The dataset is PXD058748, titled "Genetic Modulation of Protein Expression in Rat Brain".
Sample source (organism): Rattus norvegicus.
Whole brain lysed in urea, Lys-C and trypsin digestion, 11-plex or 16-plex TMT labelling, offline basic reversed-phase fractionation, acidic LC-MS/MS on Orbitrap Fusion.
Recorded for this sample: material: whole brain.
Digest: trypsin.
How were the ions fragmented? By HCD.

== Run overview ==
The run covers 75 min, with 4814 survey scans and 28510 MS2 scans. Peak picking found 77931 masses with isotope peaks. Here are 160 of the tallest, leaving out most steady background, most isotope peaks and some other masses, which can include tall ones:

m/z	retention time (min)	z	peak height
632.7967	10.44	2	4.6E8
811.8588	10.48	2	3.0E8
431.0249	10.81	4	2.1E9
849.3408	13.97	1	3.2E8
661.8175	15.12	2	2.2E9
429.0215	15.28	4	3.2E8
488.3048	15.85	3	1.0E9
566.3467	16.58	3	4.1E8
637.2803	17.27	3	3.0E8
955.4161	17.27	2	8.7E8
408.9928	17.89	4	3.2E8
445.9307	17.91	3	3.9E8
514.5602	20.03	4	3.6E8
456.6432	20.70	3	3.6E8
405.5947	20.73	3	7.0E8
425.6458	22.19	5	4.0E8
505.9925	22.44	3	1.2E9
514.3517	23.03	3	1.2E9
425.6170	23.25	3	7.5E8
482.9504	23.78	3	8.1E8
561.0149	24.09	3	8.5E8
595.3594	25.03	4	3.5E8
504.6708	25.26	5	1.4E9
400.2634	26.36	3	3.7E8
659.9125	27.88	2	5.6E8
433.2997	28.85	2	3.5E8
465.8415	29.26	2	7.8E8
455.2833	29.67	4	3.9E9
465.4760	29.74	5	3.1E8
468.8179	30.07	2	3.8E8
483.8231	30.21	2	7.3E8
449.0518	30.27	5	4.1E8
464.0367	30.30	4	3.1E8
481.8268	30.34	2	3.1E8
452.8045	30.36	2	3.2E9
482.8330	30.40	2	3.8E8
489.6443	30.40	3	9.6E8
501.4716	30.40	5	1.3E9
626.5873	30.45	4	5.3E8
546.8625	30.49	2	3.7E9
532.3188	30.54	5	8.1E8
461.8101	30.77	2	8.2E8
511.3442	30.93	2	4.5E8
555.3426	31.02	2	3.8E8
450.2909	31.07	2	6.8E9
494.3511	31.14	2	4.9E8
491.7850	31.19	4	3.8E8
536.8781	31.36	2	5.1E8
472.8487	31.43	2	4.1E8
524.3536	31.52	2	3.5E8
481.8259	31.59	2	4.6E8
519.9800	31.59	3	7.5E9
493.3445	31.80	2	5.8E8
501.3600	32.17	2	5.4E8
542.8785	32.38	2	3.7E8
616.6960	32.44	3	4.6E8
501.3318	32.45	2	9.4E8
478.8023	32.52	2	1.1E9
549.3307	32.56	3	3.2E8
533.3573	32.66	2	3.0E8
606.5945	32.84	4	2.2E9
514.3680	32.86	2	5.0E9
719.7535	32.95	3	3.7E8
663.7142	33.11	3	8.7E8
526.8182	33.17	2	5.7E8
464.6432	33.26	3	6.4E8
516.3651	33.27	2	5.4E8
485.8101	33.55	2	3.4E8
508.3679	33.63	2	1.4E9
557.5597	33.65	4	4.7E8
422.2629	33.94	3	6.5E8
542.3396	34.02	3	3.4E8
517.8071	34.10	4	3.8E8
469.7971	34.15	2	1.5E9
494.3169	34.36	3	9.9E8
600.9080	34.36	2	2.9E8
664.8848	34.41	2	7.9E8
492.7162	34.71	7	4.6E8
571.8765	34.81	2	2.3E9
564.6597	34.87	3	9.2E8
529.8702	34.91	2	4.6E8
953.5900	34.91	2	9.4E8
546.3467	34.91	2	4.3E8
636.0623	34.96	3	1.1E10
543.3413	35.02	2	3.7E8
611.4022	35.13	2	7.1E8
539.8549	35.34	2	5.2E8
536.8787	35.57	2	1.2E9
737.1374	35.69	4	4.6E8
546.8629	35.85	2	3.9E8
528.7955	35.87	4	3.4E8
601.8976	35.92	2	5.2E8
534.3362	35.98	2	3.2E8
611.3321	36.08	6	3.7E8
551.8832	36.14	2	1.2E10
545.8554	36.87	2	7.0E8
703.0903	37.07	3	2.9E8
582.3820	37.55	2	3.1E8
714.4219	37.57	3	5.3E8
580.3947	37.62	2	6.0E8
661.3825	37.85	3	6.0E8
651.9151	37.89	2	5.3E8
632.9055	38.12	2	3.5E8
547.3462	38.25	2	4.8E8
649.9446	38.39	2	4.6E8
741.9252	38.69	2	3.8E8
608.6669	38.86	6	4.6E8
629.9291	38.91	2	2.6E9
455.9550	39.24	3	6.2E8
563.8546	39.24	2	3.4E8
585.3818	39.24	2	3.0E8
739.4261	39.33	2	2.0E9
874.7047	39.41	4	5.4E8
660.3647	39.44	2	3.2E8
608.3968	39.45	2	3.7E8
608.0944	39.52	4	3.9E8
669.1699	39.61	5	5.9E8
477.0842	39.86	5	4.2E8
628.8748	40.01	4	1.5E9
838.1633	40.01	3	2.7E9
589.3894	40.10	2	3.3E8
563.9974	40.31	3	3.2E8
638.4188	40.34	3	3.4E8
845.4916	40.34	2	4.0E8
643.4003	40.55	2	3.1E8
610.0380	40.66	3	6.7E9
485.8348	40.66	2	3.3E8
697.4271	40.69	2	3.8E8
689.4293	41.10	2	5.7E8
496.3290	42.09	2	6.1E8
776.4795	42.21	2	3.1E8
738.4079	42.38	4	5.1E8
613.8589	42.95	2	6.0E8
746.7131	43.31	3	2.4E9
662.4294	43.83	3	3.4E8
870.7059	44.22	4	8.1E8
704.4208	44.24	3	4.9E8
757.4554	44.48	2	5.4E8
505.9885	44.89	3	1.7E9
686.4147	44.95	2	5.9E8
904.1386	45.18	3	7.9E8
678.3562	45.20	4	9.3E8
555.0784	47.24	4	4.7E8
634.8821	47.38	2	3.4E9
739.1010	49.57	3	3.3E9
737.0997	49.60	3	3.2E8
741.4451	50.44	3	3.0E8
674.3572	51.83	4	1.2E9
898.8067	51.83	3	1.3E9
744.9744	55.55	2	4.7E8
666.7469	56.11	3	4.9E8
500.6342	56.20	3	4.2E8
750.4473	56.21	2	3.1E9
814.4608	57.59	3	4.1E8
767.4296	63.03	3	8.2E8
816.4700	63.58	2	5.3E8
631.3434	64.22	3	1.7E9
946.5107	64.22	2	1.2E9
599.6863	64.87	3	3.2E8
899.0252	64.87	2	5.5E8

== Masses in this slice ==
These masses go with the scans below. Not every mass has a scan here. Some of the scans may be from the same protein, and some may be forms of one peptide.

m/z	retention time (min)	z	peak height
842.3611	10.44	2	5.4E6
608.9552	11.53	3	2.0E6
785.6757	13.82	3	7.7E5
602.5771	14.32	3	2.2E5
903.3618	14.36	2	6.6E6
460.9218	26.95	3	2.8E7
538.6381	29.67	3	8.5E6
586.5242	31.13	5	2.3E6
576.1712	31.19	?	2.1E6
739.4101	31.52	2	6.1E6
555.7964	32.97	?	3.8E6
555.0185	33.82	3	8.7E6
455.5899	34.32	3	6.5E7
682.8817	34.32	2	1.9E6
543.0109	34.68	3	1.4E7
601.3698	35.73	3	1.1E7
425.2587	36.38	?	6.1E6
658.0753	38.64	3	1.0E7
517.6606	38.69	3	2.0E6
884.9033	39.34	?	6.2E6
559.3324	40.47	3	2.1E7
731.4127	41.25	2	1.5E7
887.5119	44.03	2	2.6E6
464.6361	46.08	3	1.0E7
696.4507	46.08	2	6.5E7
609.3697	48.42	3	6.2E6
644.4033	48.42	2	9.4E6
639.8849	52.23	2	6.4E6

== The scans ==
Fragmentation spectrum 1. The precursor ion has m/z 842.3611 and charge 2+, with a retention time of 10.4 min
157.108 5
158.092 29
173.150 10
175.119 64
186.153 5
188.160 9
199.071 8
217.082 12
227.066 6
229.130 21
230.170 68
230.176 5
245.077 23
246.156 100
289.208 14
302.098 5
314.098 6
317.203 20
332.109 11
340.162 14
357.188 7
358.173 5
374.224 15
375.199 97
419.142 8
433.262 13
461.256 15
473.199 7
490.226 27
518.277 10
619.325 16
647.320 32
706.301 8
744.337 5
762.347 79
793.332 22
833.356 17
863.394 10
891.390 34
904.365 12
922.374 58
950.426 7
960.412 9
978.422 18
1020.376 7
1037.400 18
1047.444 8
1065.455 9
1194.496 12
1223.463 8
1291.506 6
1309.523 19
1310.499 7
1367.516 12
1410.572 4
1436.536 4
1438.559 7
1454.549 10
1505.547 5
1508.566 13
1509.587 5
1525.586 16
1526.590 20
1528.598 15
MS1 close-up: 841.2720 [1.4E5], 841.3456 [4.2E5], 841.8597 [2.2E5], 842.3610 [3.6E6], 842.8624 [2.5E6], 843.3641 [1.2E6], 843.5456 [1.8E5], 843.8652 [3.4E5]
Best match: (tmt)-SGSGEDESSEDEAR
P(correct): 99%
Identified fragments:
y1 175.119
y2 246.156
y3 375.199
y4 490.226
y6 706.301
y7 793.332
y8 922.374
y9 1037.400
y11 1223.463
y12 1310.499
y13 1367.516
b1 317.203
b2 374.224
b3 461.256
b4 518.277
b5 647.320
b6 762.347
b7 891.390
b8 978.422
b9 1065.455
b10 1194.496
b11 1309.523
b12 1438.559
y1-18 157.108
y1-17 158.092
y2-17 229.130
y3-18 357.188
y3-17 358.173
y4-17 473.199
y8-18 904.365
y9-17 1020.376
b6-18 744.337
b8-18 960.412
b9-18 1047.444
b11-18 1291.506
a1 289.208
a3 433.262
a5 619.325
a7 863.394
a8 950.426
a12 1410.572
precursor-18(2+) 833.356
internal ES-18 199.071
internal ES 217.082
internal ED-18 227.066
internal ED 245.077
internal GED 302.098
internal DES-18 314.098
internal DES 332.109
internal DESS 419.142
whole tag 230.170

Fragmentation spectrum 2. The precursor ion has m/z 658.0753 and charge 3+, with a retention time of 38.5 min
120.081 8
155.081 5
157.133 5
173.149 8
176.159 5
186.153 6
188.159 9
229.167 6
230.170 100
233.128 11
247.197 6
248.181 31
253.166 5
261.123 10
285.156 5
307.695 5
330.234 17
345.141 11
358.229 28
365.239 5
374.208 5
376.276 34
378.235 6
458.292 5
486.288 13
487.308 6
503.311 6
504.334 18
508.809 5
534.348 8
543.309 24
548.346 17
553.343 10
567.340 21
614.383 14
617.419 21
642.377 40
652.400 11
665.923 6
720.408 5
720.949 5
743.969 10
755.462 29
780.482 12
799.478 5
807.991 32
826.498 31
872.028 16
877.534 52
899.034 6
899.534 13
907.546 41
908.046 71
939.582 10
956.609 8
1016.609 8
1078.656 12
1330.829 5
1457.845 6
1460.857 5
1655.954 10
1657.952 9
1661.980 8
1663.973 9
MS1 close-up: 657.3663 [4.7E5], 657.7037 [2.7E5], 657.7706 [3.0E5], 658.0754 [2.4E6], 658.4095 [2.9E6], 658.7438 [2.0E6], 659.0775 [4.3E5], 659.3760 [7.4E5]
Best match: (tmt)-QQGVLALRPYLQK(tmt)
P(correct): 99%
Identified fragments:
y1 376.276
y2 504.334
y3 617.419
y4 780.482
y5 877.534
y9(2+) 665.923
y11(2+) 743.969
y12(2+) 807.991
b1 358.229
b2 486.288
b3 543.309
b4 642.377
b5 755.462
b6 826.498
b7 939.582
b8(2+) 548.346
y2-17 487.308
y6-17 1016.609
y6-17(2+) 508.809
y12-17(2+) 799.478
b8-17 1078.656
a1 330.234
a2 458.292
a4 614.383
precursor-17(3+) 652.400
internal PY-28 233.128
internal PY 261.123
internal QGV 285.156
internal PYL 374.208
whole tag 230.170

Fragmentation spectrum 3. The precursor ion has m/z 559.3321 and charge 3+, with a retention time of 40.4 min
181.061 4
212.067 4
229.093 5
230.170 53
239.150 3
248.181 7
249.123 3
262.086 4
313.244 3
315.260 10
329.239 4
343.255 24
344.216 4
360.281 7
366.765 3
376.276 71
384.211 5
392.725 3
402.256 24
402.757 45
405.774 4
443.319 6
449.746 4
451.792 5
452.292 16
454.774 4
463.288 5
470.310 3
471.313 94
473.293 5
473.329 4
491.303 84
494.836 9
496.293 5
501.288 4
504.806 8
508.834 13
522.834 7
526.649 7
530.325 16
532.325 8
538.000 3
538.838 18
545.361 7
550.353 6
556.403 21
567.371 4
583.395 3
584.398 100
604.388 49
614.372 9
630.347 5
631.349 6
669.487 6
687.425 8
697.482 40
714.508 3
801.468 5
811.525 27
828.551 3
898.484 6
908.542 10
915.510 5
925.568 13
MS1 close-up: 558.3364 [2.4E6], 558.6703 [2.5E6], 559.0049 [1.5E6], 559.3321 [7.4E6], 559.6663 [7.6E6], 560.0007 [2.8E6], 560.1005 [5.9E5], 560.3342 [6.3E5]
Best match: (tmt)-IQLINNM(ox)LDK(tmt)
P(correct): 99%
Identified fragments:
y1 376.276
y2 491.303
y3 604.388
b1 343.255
b2 471.313
b3 584.398
b4 697.482
b5 811.525
b6 925.568
y2-18 473.293
y4-64 687.425
y5-64 801.468
y6-64 915.510
b3-17 567.371
b6-17 908.542
a1 315.260
a2 443.319
a3 556.403
a4 669.487
precursor-64(3+) 538.000
internal NN 229.093
internal NM(ox) 262.086
whole tag 230.170

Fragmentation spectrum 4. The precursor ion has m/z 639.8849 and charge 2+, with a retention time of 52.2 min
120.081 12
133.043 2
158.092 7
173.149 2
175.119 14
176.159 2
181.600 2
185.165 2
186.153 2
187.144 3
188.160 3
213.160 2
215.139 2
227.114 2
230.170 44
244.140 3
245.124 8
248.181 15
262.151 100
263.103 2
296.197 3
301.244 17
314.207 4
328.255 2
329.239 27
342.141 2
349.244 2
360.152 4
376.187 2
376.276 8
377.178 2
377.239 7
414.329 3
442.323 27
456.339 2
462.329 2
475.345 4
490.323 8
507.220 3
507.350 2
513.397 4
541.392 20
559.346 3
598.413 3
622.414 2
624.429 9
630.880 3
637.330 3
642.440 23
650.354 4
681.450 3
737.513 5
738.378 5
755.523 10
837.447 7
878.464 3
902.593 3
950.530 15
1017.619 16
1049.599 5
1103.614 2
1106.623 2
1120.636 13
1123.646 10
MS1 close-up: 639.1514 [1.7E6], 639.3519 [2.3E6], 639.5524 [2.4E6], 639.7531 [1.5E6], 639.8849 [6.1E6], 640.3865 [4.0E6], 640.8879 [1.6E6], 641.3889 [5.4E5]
Best match: (tmt)-VLVTLFDSR
P(correct): 99%
Identified fragments:
y1 175.119
y2 262.151
y3 377.178
y5 637.330
y6 738.378
y7 837.447
y8 950.530
b1 329.239
b2 442.323
b3 541.392
b4 642.440
b5 755.523
b6 902.593
b7 1017.619
y1-17 158.092
y2-18 244.140
y2-17 245.124
y3-17 360.152
y4-17 507.220
b4-18 624.429
b5-18 737.513
a1 301.244
a2 414.329
a3 513.397
precursor-18(2+) 630.880
internal LV-28 185.165
internal TL-28 187.144
internal LV 213.160
internal TL 215.139
internal FD 263.103
internal LVT-18 296.197
internal LVT 314.207
internal LFD 376.187
Imm-F 120.081
whole tag 230.170

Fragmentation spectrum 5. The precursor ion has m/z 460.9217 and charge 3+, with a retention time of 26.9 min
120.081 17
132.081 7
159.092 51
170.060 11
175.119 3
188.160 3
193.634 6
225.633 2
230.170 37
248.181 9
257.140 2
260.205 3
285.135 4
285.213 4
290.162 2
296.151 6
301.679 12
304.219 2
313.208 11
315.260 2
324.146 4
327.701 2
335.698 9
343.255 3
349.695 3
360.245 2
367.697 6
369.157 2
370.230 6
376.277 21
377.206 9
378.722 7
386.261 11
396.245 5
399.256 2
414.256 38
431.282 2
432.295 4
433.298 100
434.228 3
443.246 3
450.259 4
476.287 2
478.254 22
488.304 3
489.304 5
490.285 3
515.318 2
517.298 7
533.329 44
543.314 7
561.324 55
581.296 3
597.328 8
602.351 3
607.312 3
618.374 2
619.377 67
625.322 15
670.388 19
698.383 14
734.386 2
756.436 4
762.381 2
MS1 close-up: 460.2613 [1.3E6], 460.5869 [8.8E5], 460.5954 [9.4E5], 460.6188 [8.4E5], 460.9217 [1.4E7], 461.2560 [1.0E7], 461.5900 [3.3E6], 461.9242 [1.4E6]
Best match: (tmt)-M(ox)TFHWGK(tmt)
P(correct): 99%
Identified fragments:
y1 376.277
y2 433.298
y3 619.377
y4 756.436
y4(2+) 378.722
b1 377.206
b2 478.254
b3 625.322
b4 762.381
y3-17 602.351
y3-17(2+) 301.679
b2-64 414.256
b3-64 561.324
b3-18 607.312
b4-64 698.383
a2 450.259
a3 597.328
a4 734.386
internal FH-28 257.140
internal FH 285.135
internal HW-28 296.151
internal HW 324.146
Imm-F 120.081
Imm-W 159.092
whole tag 230.170

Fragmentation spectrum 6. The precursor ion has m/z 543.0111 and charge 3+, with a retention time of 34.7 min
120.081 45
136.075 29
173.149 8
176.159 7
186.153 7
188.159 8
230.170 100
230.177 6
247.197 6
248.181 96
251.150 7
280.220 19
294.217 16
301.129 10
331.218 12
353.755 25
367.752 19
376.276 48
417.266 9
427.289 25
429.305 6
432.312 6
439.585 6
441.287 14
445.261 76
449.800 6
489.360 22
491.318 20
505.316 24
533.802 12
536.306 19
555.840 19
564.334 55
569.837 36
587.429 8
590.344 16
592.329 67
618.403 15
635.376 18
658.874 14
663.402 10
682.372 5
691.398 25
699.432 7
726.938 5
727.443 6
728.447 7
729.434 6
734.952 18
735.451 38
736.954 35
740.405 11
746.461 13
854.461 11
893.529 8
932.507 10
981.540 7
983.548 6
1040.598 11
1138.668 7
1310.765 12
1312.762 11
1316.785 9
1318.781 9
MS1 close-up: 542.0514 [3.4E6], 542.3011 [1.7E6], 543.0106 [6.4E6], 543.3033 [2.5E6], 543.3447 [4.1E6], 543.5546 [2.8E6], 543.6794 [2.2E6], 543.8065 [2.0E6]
Best match: (tmt)-K(tmt)FFQEIK(tmt)
P(correct): 99%
Identified fragments:
y1 376.276
y2 489.360
y3 618.403
y4 746.461
y5 893.529
y6 1040.598
b1 587.429
b1(2+) 294.217
b2(2+) 367.752
b3(2+) 441.287
b4(2+) 505.316
b5 1138.668
b5(2+) 569.837
y4-18 728.447
y4-17 729.434
Imm-F 120.081
whole tag 230.170

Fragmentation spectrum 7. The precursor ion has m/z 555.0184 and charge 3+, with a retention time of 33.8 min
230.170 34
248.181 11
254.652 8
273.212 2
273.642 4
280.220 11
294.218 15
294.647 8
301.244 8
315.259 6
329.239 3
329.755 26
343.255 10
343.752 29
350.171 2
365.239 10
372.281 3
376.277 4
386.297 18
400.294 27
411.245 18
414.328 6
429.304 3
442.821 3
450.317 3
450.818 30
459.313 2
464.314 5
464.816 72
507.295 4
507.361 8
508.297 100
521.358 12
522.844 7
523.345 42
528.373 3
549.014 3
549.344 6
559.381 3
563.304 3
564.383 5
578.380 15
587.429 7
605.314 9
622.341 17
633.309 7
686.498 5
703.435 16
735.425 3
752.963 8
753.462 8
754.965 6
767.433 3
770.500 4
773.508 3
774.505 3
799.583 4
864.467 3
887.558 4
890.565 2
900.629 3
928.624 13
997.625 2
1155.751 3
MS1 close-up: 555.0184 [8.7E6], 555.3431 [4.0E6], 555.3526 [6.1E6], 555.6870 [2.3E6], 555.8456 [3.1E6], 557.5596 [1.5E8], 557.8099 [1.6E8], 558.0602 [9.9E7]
Best match: (tmt)-IVK(tmt)EIMDK(tmt)
P(correct): 55%
Identified fragments:
y1 376.277
y3 622.341
y4 735.425
y5 864.467
b1 343.255
b3 799.583
b3(2+) 400.294
b4 928.624
b4(2+) 464.816
b5(2+) 521.358
y3-17 605.314
a1 315.259
a2 414.328
a4 900.629
precursor-18(3+) 549.014
precursor-17(3+) 549.344
whole tag 230.170

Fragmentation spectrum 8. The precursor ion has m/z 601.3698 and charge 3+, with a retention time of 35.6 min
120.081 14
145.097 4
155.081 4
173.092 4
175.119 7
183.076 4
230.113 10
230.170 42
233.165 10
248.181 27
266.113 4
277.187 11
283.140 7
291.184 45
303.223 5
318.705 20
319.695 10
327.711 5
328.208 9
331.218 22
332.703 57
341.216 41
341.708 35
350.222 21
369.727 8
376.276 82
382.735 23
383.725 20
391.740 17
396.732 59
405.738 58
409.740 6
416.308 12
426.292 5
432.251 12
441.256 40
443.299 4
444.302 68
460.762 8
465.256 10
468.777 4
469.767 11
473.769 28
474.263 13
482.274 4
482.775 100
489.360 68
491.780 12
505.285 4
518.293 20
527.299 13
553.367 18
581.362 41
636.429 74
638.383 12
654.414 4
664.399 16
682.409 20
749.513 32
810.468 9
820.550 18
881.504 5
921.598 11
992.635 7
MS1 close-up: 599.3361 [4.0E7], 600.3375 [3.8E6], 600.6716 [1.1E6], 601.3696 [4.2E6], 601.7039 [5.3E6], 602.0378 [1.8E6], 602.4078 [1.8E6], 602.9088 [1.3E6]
Best match: (tmt)-TLHTQATALFIK(tmt)
P(correct): 99%
Identified fragments:
y1 376.276
y2 489.360
y3 636.429
y4 749.513
y5 820.550
y6 921.598
y7 992.635
b1 331.218
b2 444.302
b3 581.362
b3(2+) 291.184
b4 682.409
b4(2+) 341.708
b5 810.468
b5(2+) 405.738
b6 881.504
b6(2+) 441.256
b7(2+) 491.780
b8(2+) 527.299
b2-18 426.292
b4-18 664.399
b4-18(2+) 332.703
b5-18(2+) 396.732
b6-18(2+) 432.251
b7-18(2+) 482.775
b8-18(2+) 518.293
a1 303.223
a2 416.308
a3 553.367
a4 654.414
internal AT-28 145.097
internal AT-18 155.081
internal AT 173.092
internal TQ 230.113
Imm-F 120.081
whole tag 230.170

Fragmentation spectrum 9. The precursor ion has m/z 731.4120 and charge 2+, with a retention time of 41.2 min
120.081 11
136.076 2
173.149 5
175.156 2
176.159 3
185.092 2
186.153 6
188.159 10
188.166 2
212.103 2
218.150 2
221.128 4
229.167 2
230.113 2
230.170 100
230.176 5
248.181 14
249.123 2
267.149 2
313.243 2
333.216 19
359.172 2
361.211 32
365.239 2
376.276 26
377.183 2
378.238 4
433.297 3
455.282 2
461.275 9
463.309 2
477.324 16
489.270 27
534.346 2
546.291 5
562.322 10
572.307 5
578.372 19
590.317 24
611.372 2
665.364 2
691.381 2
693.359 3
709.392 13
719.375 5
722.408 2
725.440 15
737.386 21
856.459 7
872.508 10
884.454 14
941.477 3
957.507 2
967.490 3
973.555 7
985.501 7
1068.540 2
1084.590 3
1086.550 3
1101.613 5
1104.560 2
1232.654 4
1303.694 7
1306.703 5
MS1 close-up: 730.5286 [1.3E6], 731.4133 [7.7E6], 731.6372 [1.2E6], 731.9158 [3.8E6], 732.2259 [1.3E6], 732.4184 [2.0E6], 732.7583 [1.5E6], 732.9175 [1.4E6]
Best match: (tmt)-MQTFFTTK(tmt)
P(correct): 99%
Identified fragments:
y1 376.276
y2 477.324
y3 578.372
y4 725.440
y5 872.508
y6 973.555
y7 1101.613
b1 361.211
b2 489.270
b3 590.317
b4 737.386
b5 884.454
b6 985.501
b7 1086.550
y7-17 1084.590
b3-18 572.307
b4-18 719.375
b6-18 967.490
b7-18 1068.540
a1 333.216
a2 461.275
a3 562.322
a4 709.392
a5 856.459
a6 957.507
precursor-18(2+) 722.408
internal QT-18 212.103
internal TF-28 221.128
internal QT 230.113
internal TF 249.123
internal QTF-18 359.172
internal QTF 377.183
Imm-F 120.081
whole tag 230.170

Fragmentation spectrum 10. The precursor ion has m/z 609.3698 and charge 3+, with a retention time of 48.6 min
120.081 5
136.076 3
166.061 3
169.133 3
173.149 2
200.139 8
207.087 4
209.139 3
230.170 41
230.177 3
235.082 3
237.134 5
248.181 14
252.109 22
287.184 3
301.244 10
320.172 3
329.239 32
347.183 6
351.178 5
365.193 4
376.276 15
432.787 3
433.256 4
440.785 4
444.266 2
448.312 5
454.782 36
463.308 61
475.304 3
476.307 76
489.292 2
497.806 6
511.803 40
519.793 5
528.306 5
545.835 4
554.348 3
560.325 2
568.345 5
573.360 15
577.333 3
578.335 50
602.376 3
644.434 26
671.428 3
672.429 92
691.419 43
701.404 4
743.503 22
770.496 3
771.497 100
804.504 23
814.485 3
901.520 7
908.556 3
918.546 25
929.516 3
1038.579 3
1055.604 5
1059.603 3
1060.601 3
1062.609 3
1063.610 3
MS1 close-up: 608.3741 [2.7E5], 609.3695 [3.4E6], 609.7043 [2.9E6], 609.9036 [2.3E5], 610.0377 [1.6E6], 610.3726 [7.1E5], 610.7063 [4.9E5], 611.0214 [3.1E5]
Best match: (tmt)-VFPVVHNLLDSK(tmt)
P(correct): 99%
Identified fragments:
y1 376.276
y2 463.308
y3 578.335
y4 691.419
y5 804.504
y6 918.546
y7 1055.604
y7(2+) 528.306
b1 329.239
b2 476.307
b3 573.360
b4 672.429
b5 771.497
b6 908.556
b6(2+) 454.782
b7(2+) 511.803
b8(2+) 568.345
y3-18 560.325
y6-17 901.520
y7-17 1038.579
y7-17(2+) 519.793
a1 301.244
a2 448.312
a4 644.434
a5 743.503
internal VH-28 209.139
internal VH 237.134
internal HN 252.109
internal VHN 351.178
internal HNL 365.193
internal PVVH 433.256
Imm-F 120.081
whole tag 230.170

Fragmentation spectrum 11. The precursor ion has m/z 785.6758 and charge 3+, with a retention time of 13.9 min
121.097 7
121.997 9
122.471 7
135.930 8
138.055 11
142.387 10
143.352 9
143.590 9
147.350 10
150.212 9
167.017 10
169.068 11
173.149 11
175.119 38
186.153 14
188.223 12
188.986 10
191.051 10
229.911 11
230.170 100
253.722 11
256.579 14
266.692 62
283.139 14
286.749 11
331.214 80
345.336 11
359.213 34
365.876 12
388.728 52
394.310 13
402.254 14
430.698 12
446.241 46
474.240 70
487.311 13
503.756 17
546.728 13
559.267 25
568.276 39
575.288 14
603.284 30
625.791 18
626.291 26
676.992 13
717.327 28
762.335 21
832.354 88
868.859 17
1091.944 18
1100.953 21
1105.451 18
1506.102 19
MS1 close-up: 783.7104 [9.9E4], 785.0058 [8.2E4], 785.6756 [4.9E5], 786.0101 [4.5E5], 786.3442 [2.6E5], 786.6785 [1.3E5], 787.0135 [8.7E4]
Best match: (tmt)-EDENDASDDEDDDEK(tmt)R
P(correct): 99%
Identified fragments:
y1 175.119
y2(2+) 266.692
y3(2+) 331.214
y4(2+) 388.728
y5(2+) 446.241
y6(2+) 503.756
y7(2+) 568.276
y8(2+) 625.791
y11(2+) 762.335
b1 359.213
b2 474.240
b3 603.284
b4 717.327
b5 832.354
b8 1105.451
y7-18(2+) 559.267
a3 575.288
internal EK(tmt) 487.311
whole tag 230.170
y8(2+)+i 626.291

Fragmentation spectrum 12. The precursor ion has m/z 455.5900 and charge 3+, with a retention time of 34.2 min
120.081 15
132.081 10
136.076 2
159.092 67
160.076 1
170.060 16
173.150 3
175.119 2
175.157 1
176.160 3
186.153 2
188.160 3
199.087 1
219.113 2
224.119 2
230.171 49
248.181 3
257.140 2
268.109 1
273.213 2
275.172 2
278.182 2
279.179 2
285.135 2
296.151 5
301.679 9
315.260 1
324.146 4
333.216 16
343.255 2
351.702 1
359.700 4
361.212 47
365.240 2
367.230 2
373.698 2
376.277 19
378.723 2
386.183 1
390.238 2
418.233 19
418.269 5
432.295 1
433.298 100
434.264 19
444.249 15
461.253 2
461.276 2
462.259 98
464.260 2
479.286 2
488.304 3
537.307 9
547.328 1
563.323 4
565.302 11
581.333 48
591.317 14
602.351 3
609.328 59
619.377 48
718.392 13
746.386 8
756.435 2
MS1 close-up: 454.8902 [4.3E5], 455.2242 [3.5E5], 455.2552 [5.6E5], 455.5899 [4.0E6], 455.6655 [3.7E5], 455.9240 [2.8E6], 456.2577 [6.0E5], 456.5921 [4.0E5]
Against scan 5, this peptide measures about 16.00 Da lighter. Shared peaks include scan 5's y1, y2, y3, y4 and y4(2+). Moved by the same mass: that scan's b1 to 361.212, b2 to 462.259, b3 to 609.328, b4 to 746.386.
Best match: (tmt)-MTFHWGK(tmt)
P(correct): 99%
Identified fragments:
y1 376.277
y2 433.298
y3 619.377
y4 756.435
y4(2+) 378.723
b1 361.212
b2 462.259
b3 609.328
b4 746.386
b4(2+) 373.698
y3-17 602.351
y3-17(2+) 301.679
b2-18 444.249
b3-18 591.317
a1 333.216
a2 434.264
a3 581.333
a4 718.392
internal FH-28 257.140
internal FH 285.135
internal HW-28 296.151
internal HW 324.146
internal TFH 386.183
Imm-F 120.081
Imm-W 159.092
whole tag 230.171

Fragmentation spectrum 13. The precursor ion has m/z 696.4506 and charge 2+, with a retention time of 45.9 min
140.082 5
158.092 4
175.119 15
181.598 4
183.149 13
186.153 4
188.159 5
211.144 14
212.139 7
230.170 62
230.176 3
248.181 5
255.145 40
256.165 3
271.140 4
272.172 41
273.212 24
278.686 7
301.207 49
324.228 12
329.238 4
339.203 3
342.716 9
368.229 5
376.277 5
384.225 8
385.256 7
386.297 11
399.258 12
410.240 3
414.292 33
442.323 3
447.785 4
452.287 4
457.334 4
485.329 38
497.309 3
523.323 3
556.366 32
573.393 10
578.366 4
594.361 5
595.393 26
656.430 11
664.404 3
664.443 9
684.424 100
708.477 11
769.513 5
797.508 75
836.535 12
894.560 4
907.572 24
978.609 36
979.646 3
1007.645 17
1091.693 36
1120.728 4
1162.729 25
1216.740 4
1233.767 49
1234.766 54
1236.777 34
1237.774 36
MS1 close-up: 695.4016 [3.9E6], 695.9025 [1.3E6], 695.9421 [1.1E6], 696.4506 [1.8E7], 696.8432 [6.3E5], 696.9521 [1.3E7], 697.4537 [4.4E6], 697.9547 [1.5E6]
Best match: (tmt)-ALAAQLPLIPR
P(correct): 99%
Identified fragments:
y1 175.119
y2 272.172
y3 385.256
y5 595.393
y6 708.477
y7 836.535
y8 907.572
y9 978.609
y10 1091.693
b1 301.207
b2 414.292
b3 485.329
b4 556.366
b5 684.424
b6 797.508
b7 894.560
b8 1007.645
b9 1120.728
y1-17 158.092
y2-17 255.145
y3-17 368.229
y5-17 578.366
a1 273.212
a2 386.297
a3 457.334
a5 656.430
a6 769.513
a8 979.646
internal LP-28 183.149
internal LP 211.144
internal LAA 256.165
internal AAQ 271.140
internal LPL 324.228
internal QLP 339.203
internal LAAQ 384.225
internal AQLP 410.240
internal QLPL 452.287
whole tag 230.170

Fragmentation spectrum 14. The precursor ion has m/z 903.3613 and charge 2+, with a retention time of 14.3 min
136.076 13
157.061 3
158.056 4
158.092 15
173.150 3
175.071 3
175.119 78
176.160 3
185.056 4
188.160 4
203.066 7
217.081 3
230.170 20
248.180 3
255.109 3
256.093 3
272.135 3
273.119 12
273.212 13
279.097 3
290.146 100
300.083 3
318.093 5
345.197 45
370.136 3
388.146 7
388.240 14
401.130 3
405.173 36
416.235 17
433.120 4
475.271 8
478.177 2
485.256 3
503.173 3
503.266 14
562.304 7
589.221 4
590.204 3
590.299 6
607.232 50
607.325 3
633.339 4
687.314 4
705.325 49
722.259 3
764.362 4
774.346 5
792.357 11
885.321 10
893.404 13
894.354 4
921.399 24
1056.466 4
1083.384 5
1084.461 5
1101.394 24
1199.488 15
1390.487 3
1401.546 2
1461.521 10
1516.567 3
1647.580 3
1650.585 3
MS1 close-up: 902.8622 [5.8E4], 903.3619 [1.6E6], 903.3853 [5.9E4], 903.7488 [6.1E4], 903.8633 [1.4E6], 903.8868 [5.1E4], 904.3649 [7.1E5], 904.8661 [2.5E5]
Best match: (tmt)-DASSDSEYDSDDDR
P(correct): 99%
Identified fragments:
y1 175.119
y2 290.146
y3 405.173
y5 607.232
y6 722.259
y7 885.321
y9 1101.394
y12 1390.487
y13 1461.521
b1 345.197
b2 416.235
b3 503.266
b4 590.299
b5 705.325
b6 792.357
b7 921.399
b8 1084.461
b9 1199.488
b11 1401.546
b12 1516.567
y1-17 158.092
y2-18 272.135
y2-17 273.119
y3-17 388.146
y4-17 503.173
y5-18 589.221
y5-17 590.204
y9-18 1083.384
b3-18 485.256
b5-18 687.314
b6-18 774.346
a2 388.240
a3 475.271
a4 562.304
a6 764.362
a7 893.404
a8 1056.466
precursor-18(2+) 894.354
internal SS-18 157.061
internal SS 175.071
internal SD-18 185.056
internal SD 203.066
internal SE 217.081
internal YD 279.097
internal DSD-18 300.083
internal DSD 318.093
internal DSDD 433.120
Imm-Y 136.076
whole tag 230.170

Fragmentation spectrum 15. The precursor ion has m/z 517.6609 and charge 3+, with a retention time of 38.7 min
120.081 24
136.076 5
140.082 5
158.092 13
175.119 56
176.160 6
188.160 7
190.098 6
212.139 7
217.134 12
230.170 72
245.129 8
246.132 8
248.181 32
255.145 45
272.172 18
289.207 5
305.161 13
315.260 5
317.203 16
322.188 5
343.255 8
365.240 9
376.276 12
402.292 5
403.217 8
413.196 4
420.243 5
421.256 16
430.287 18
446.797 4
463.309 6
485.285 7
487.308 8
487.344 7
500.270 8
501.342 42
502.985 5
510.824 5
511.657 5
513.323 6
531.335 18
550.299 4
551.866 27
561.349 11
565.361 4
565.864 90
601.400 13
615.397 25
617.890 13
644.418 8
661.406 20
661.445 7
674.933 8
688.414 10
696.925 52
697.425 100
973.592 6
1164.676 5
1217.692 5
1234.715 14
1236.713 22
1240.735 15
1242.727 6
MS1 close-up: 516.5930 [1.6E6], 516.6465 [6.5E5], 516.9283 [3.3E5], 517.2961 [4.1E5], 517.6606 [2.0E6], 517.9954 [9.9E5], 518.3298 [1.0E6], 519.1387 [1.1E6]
Best match: (tmt)-SLTLK(tmt)EVFR
P(correct): 99%
Identified fragments:
y1 175.119
y2 322.188
y3 421.256
y4 550.299
y6(2+) 510.824
y7(2+) 561.349
y8(2+) 617.890
b1 317.203
b2 430.287
b3 531.335
b4 644.418
b5(2+) 501.342
b6(2+) 565.864
b7(2+) 615.397
y1-17 158.092
y2-17 305.161
b3-18 513.323
a1 289.207
a2 402.292
precursor-18(3+) 511.657
Imm-F 120.081
whole tag 230.170

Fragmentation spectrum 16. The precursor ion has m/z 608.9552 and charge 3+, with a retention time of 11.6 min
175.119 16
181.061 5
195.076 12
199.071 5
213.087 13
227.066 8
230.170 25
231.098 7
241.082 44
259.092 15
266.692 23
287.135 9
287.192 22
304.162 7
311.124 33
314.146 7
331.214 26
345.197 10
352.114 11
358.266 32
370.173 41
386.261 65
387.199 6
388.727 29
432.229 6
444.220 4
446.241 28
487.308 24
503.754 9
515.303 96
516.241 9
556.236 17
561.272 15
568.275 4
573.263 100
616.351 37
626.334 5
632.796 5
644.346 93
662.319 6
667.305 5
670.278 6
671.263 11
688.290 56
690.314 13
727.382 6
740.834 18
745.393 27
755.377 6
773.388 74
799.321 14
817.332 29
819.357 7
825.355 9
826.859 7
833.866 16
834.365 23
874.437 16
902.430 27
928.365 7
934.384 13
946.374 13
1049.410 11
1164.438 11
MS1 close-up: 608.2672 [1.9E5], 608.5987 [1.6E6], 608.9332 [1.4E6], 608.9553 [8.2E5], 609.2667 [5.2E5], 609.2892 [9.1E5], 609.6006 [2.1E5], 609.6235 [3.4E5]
Best match: (tmt)-DSEEEDDDEK(tmt)R
P(correct): 99%
Identified fragments:
y1 175.119
y2(2+) 266.692
y3(2+) 331.214
y4(2+) 388.727
y5(2+) 446.241
y6(2+) 503.754
y7(2+) 568.275
y8(2+) 632.796
y10(2+) 740.834
b1 345.197
b2 432.229
b3 561.272
b4 690.314
b5 819.357
b6 934.384
b7 1049.410
b8 1164.438
a4 662.319
whole tag 230.170

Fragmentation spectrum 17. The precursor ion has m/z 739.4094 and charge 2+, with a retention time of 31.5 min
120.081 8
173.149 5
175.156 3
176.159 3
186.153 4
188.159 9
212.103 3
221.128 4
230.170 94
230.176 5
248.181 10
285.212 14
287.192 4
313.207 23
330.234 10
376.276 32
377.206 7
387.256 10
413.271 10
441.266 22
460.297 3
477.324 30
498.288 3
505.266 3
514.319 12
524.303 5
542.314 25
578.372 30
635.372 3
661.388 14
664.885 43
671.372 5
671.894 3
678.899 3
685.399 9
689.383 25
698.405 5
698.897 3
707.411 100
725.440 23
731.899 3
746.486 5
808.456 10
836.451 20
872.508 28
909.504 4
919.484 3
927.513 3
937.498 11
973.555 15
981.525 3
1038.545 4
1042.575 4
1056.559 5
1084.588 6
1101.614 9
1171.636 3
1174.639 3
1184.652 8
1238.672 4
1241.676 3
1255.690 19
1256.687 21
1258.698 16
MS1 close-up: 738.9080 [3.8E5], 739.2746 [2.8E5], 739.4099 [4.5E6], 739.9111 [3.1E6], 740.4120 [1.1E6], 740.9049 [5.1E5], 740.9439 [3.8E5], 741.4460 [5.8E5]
Relative to scan 9, the neutral mass is about 15.99 Da heavier. The peaks in common include scan 9's y1, y2, y3, y4, y5, y6 and y7. Moved by the same mass: that scan's b1 to 377.206, b2 to 505.266.
Best match: (tmt)-M(ox)QTFFTTK(tmt)
P(correct): 99%
Identified fragments:
y1 376.276
y2 477.324
y3 578.372
y4 725.440
y5 872.508
y6 973.555
y7 1101.614
b1 377.206
b2 505.266
y2-17 460.297
y7-17 1084.588
b2-64 441.266
b3-64 542.314
b4-64 689.383
b5-64 836.451
b6-64 937.498
b7-64 1038.545
precursor-64(2+) 707.411
Imm-F 120.081
whole tag 230.170

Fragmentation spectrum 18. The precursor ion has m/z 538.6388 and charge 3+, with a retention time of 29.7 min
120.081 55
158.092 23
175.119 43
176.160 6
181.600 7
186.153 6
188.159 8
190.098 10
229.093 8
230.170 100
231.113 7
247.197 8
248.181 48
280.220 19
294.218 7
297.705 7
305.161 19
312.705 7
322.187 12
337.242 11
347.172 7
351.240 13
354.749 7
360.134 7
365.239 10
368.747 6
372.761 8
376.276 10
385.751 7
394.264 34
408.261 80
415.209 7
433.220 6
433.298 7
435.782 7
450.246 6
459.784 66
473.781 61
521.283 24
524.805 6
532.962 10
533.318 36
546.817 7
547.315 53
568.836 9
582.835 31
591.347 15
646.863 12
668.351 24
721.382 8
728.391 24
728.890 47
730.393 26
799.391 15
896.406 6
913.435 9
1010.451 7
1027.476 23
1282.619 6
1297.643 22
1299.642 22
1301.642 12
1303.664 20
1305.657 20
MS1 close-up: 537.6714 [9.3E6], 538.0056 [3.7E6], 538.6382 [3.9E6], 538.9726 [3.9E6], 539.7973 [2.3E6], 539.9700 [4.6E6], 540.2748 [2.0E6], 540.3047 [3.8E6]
Best match: (tmt)-K(tmt)NNMFAQFR
P(correct): 99%
Identified fragments:
y1 175.119
y2 322.187
y3 450.246
y4 521.283
y5 668.351
y6 799.391
y7 913.435
y8 1027.476
b1(2+) 294.218
b2(2+) 351.240
b3(2+) 408.261
b4(2+) 473.781
b5(2+) 547.315
b6(2+) 582.835
b7(2+) 646.863
y1-17 158.092
y2-17 305.161
y3-17 433.220
y7-17 896.406
y8-17 1010.451
precursor-17(3+) 532.962
internal NN 229.093
internal FAQ 347.172
internal NNM 360.134
Imm-F 120.081
whole tag 230.170

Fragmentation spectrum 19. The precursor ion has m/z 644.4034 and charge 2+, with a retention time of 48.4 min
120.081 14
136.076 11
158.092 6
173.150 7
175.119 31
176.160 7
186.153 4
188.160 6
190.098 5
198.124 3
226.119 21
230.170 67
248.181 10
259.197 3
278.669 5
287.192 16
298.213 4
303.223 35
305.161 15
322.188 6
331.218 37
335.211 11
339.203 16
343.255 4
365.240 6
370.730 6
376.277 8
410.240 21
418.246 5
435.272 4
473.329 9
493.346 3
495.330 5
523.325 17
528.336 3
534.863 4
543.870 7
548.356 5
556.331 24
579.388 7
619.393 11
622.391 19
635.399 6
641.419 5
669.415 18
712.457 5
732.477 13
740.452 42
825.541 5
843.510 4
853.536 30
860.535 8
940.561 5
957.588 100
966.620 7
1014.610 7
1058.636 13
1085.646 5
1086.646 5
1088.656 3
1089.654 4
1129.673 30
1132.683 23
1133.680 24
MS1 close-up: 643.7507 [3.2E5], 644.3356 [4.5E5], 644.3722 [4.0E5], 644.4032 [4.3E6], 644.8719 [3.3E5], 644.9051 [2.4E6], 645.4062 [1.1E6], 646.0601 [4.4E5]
Best match: (tmt)-TPQLALIFR
P(correct): 99%
Identified fragments:
y1 175.119
y2 322.188
y3 435.272
y4 548.356
y5 619.393
y6 732.477
y7 860.535
y8 957.588
b1 331.218
b3 556.331
b4 669.415
b5 740.452
b6 853.536
b7 966.620
y1-17 158.092
y2-17 305.161
y3-17 418.246
y7-17 843.510
y8-17 940.561
a1 303.223
a3 528.336
a4 641.419
a5 712.457
a6 825.541
precursor-18(2+) 635.399
internal PQ-28 198.124
internal PQ 226.119
internal LAL 298.213
internal PQL 339.203
internal PQLA 410.240
internal PQLAL 523.325
Imm-F 120.081
whole tag 230.170

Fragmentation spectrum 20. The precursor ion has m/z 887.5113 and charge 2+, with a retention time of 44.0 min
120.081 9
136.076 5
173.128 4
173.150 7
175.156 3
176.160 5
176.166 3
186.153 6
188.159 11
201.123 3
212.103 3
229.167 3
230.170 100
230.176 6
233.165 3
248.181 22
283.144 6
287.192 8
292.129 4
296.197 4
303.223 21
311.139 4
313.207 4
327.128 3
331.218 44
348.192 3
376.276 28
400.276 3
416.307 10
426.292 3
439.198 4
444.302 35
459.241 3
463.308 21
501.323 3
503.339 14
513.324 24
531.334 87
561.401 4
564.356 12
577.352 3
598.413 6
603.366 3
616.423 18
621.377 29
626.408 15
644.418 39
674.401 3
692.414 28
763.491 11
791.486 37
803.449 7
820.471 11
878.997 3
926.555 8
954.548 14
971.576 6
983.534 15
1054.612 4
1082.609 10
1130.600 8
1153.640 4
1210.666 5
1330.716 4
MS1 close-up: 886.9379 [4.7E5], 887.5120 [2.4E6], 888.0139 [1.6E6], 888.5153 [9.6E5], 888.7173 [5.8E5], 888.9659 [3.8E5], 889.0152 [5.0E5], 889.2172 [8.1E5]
Best match: (tmt)-TLSIFYQAGTSK(tmt)
P(correct): 99%
Identified fragments:
y1 376.276
y2 463.308
y3 564.356
y4 621.377
y5 692.414
y6 820.471
y7 983.534
y8 1130.600
y10 1330.716
b1 331.218
b2 444.302
b3 531.334
b4 644.418
b5 791.486
b6 954.548
b7 1082.609
b8 1153.640
b9 1210.666
y4-18 603.366
y5-18 674.401
y6-17 803.449
b2-18 426.292
b3-18 513.324
b4-18 626.408
a1 303.223
a2 416.307
a3 503.339
a4 616.423
a5 763.491
a6 926.555
a7 1054.612
precursor-17(2+) 878.997
internal LS-28 173.128
internal LS 201.123
internal FY-28 283.144
internal YQ 292.129
internal FY 311.139
internal SIF 348.192
internal FYQ 439.198
Imm-F 120.081
Imm-Y 136.076
whole tag 230.170

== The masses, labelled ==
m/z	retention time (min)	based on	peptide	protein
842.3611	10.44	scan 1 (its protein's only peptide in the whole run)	(tmt)-SGSGEDESSEDEAR	Paf1 (rests on one peptide)
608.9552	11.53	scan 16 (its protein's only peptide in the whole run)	(tmt)-DSEEEDDDEK(tmt)R	Tmem132d (rests on one peptide)
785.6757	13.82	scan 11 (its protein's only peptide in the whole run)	(tmt)-EDENDASDDEDDDEK(tmt)R	Paxbp1 (rests on one peptide)
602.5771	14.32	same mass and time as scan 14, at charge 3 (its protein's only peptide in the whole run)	(tmt)-DASSDSEYDSDDDR	Eif5b (rests on one peptide)
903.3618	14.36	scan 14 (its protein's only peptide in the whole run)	(tmt)-DASSDSEYDSDDDR	Eif5b (rests on one peptide)
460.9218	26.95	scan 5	(tmt)-M(ox)TFHWGK(tmt)	Ptprz1
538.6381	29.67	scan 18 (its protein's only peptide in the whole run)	(tmt)-K(tmt)NNMFAQFR	Exoc6b (rests on one peptide)
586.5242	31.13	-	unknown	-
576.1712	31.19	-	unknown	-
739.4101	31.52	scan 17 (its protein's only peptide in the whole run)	(tmt)-M(ox)QTFFTTK(tmt)	Slc24a4 (rests on one peptide)
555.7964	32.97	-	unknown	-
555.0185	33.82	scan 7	(tmt)-IVK(tmt)EIMDK(tmt) (uncertain)	a variant or close relative of Pgk1, if the peptide is right
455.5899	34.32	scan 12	(tmt)-MTFHWGK(tmt)	Ptprz1
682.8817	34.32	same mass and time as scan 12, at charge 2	(tmt)-MTFHWGK(tmt)	Ptprz1
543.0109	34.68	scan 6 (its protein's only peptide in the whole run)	(tmt)-K(tmt)FFQEIK(tmt)	Ubxn6 (rests on one peptide)
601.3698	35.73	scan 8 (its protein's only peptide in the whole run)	(tmt)-TLHTQATALFIK(tmt)	Them4 (rests on one peptide)
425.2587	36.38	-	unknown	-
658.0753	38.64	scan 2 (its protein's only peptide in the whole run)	(tmt)-QQGVLALRPYLQK(tmt)	Mars1 (rests on one peptide)
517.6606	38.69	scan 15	(tmt)-SLTLK(tmt)EVFR	Gda
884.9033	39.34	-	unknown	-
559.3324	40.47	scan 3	(tmt)-IQLINNM(ox)LDK(tmt)	Pgk1
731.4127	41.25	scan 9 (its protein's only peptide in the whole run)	(tmt)-MQTFFTTK(tmt)	Slc24a4 (rests on one peptide)
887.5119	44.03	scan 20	(tmt)-TLSIFYQAGTSK(tmt)	Nf1
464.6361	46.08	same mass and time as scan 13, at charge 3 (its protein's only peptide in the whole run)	(tmt)-ALAAQLPLIPR	Fahd2a (rests on one peptide)
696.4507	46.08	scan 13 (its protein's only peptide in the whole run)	(tmt)-ALAAQLPLIPR	Fahd2a (rests on one peptide)
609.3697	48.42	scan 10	(tmt)-VFPVVHNLLDSK(tmt)	Nf1
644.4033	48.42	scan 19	(tmt)-TPQLALIFR	a variant or close relative of Gda
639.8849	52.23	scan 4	(tmt)-VLVTLFDSR	Nf1

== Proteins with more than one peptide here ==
- Scans 4, 10 and 20: 3 peptides of Neurofibromin (Nf1, A0A8I5Y764). These scans cover residues 1244-1252, 1591-1602 and 2655-2666 of its 2780 residues.
- Scans 15 and 19: 2 peptides of Guanine deaminase (Gda, Q9WTT6) or of its close relatives.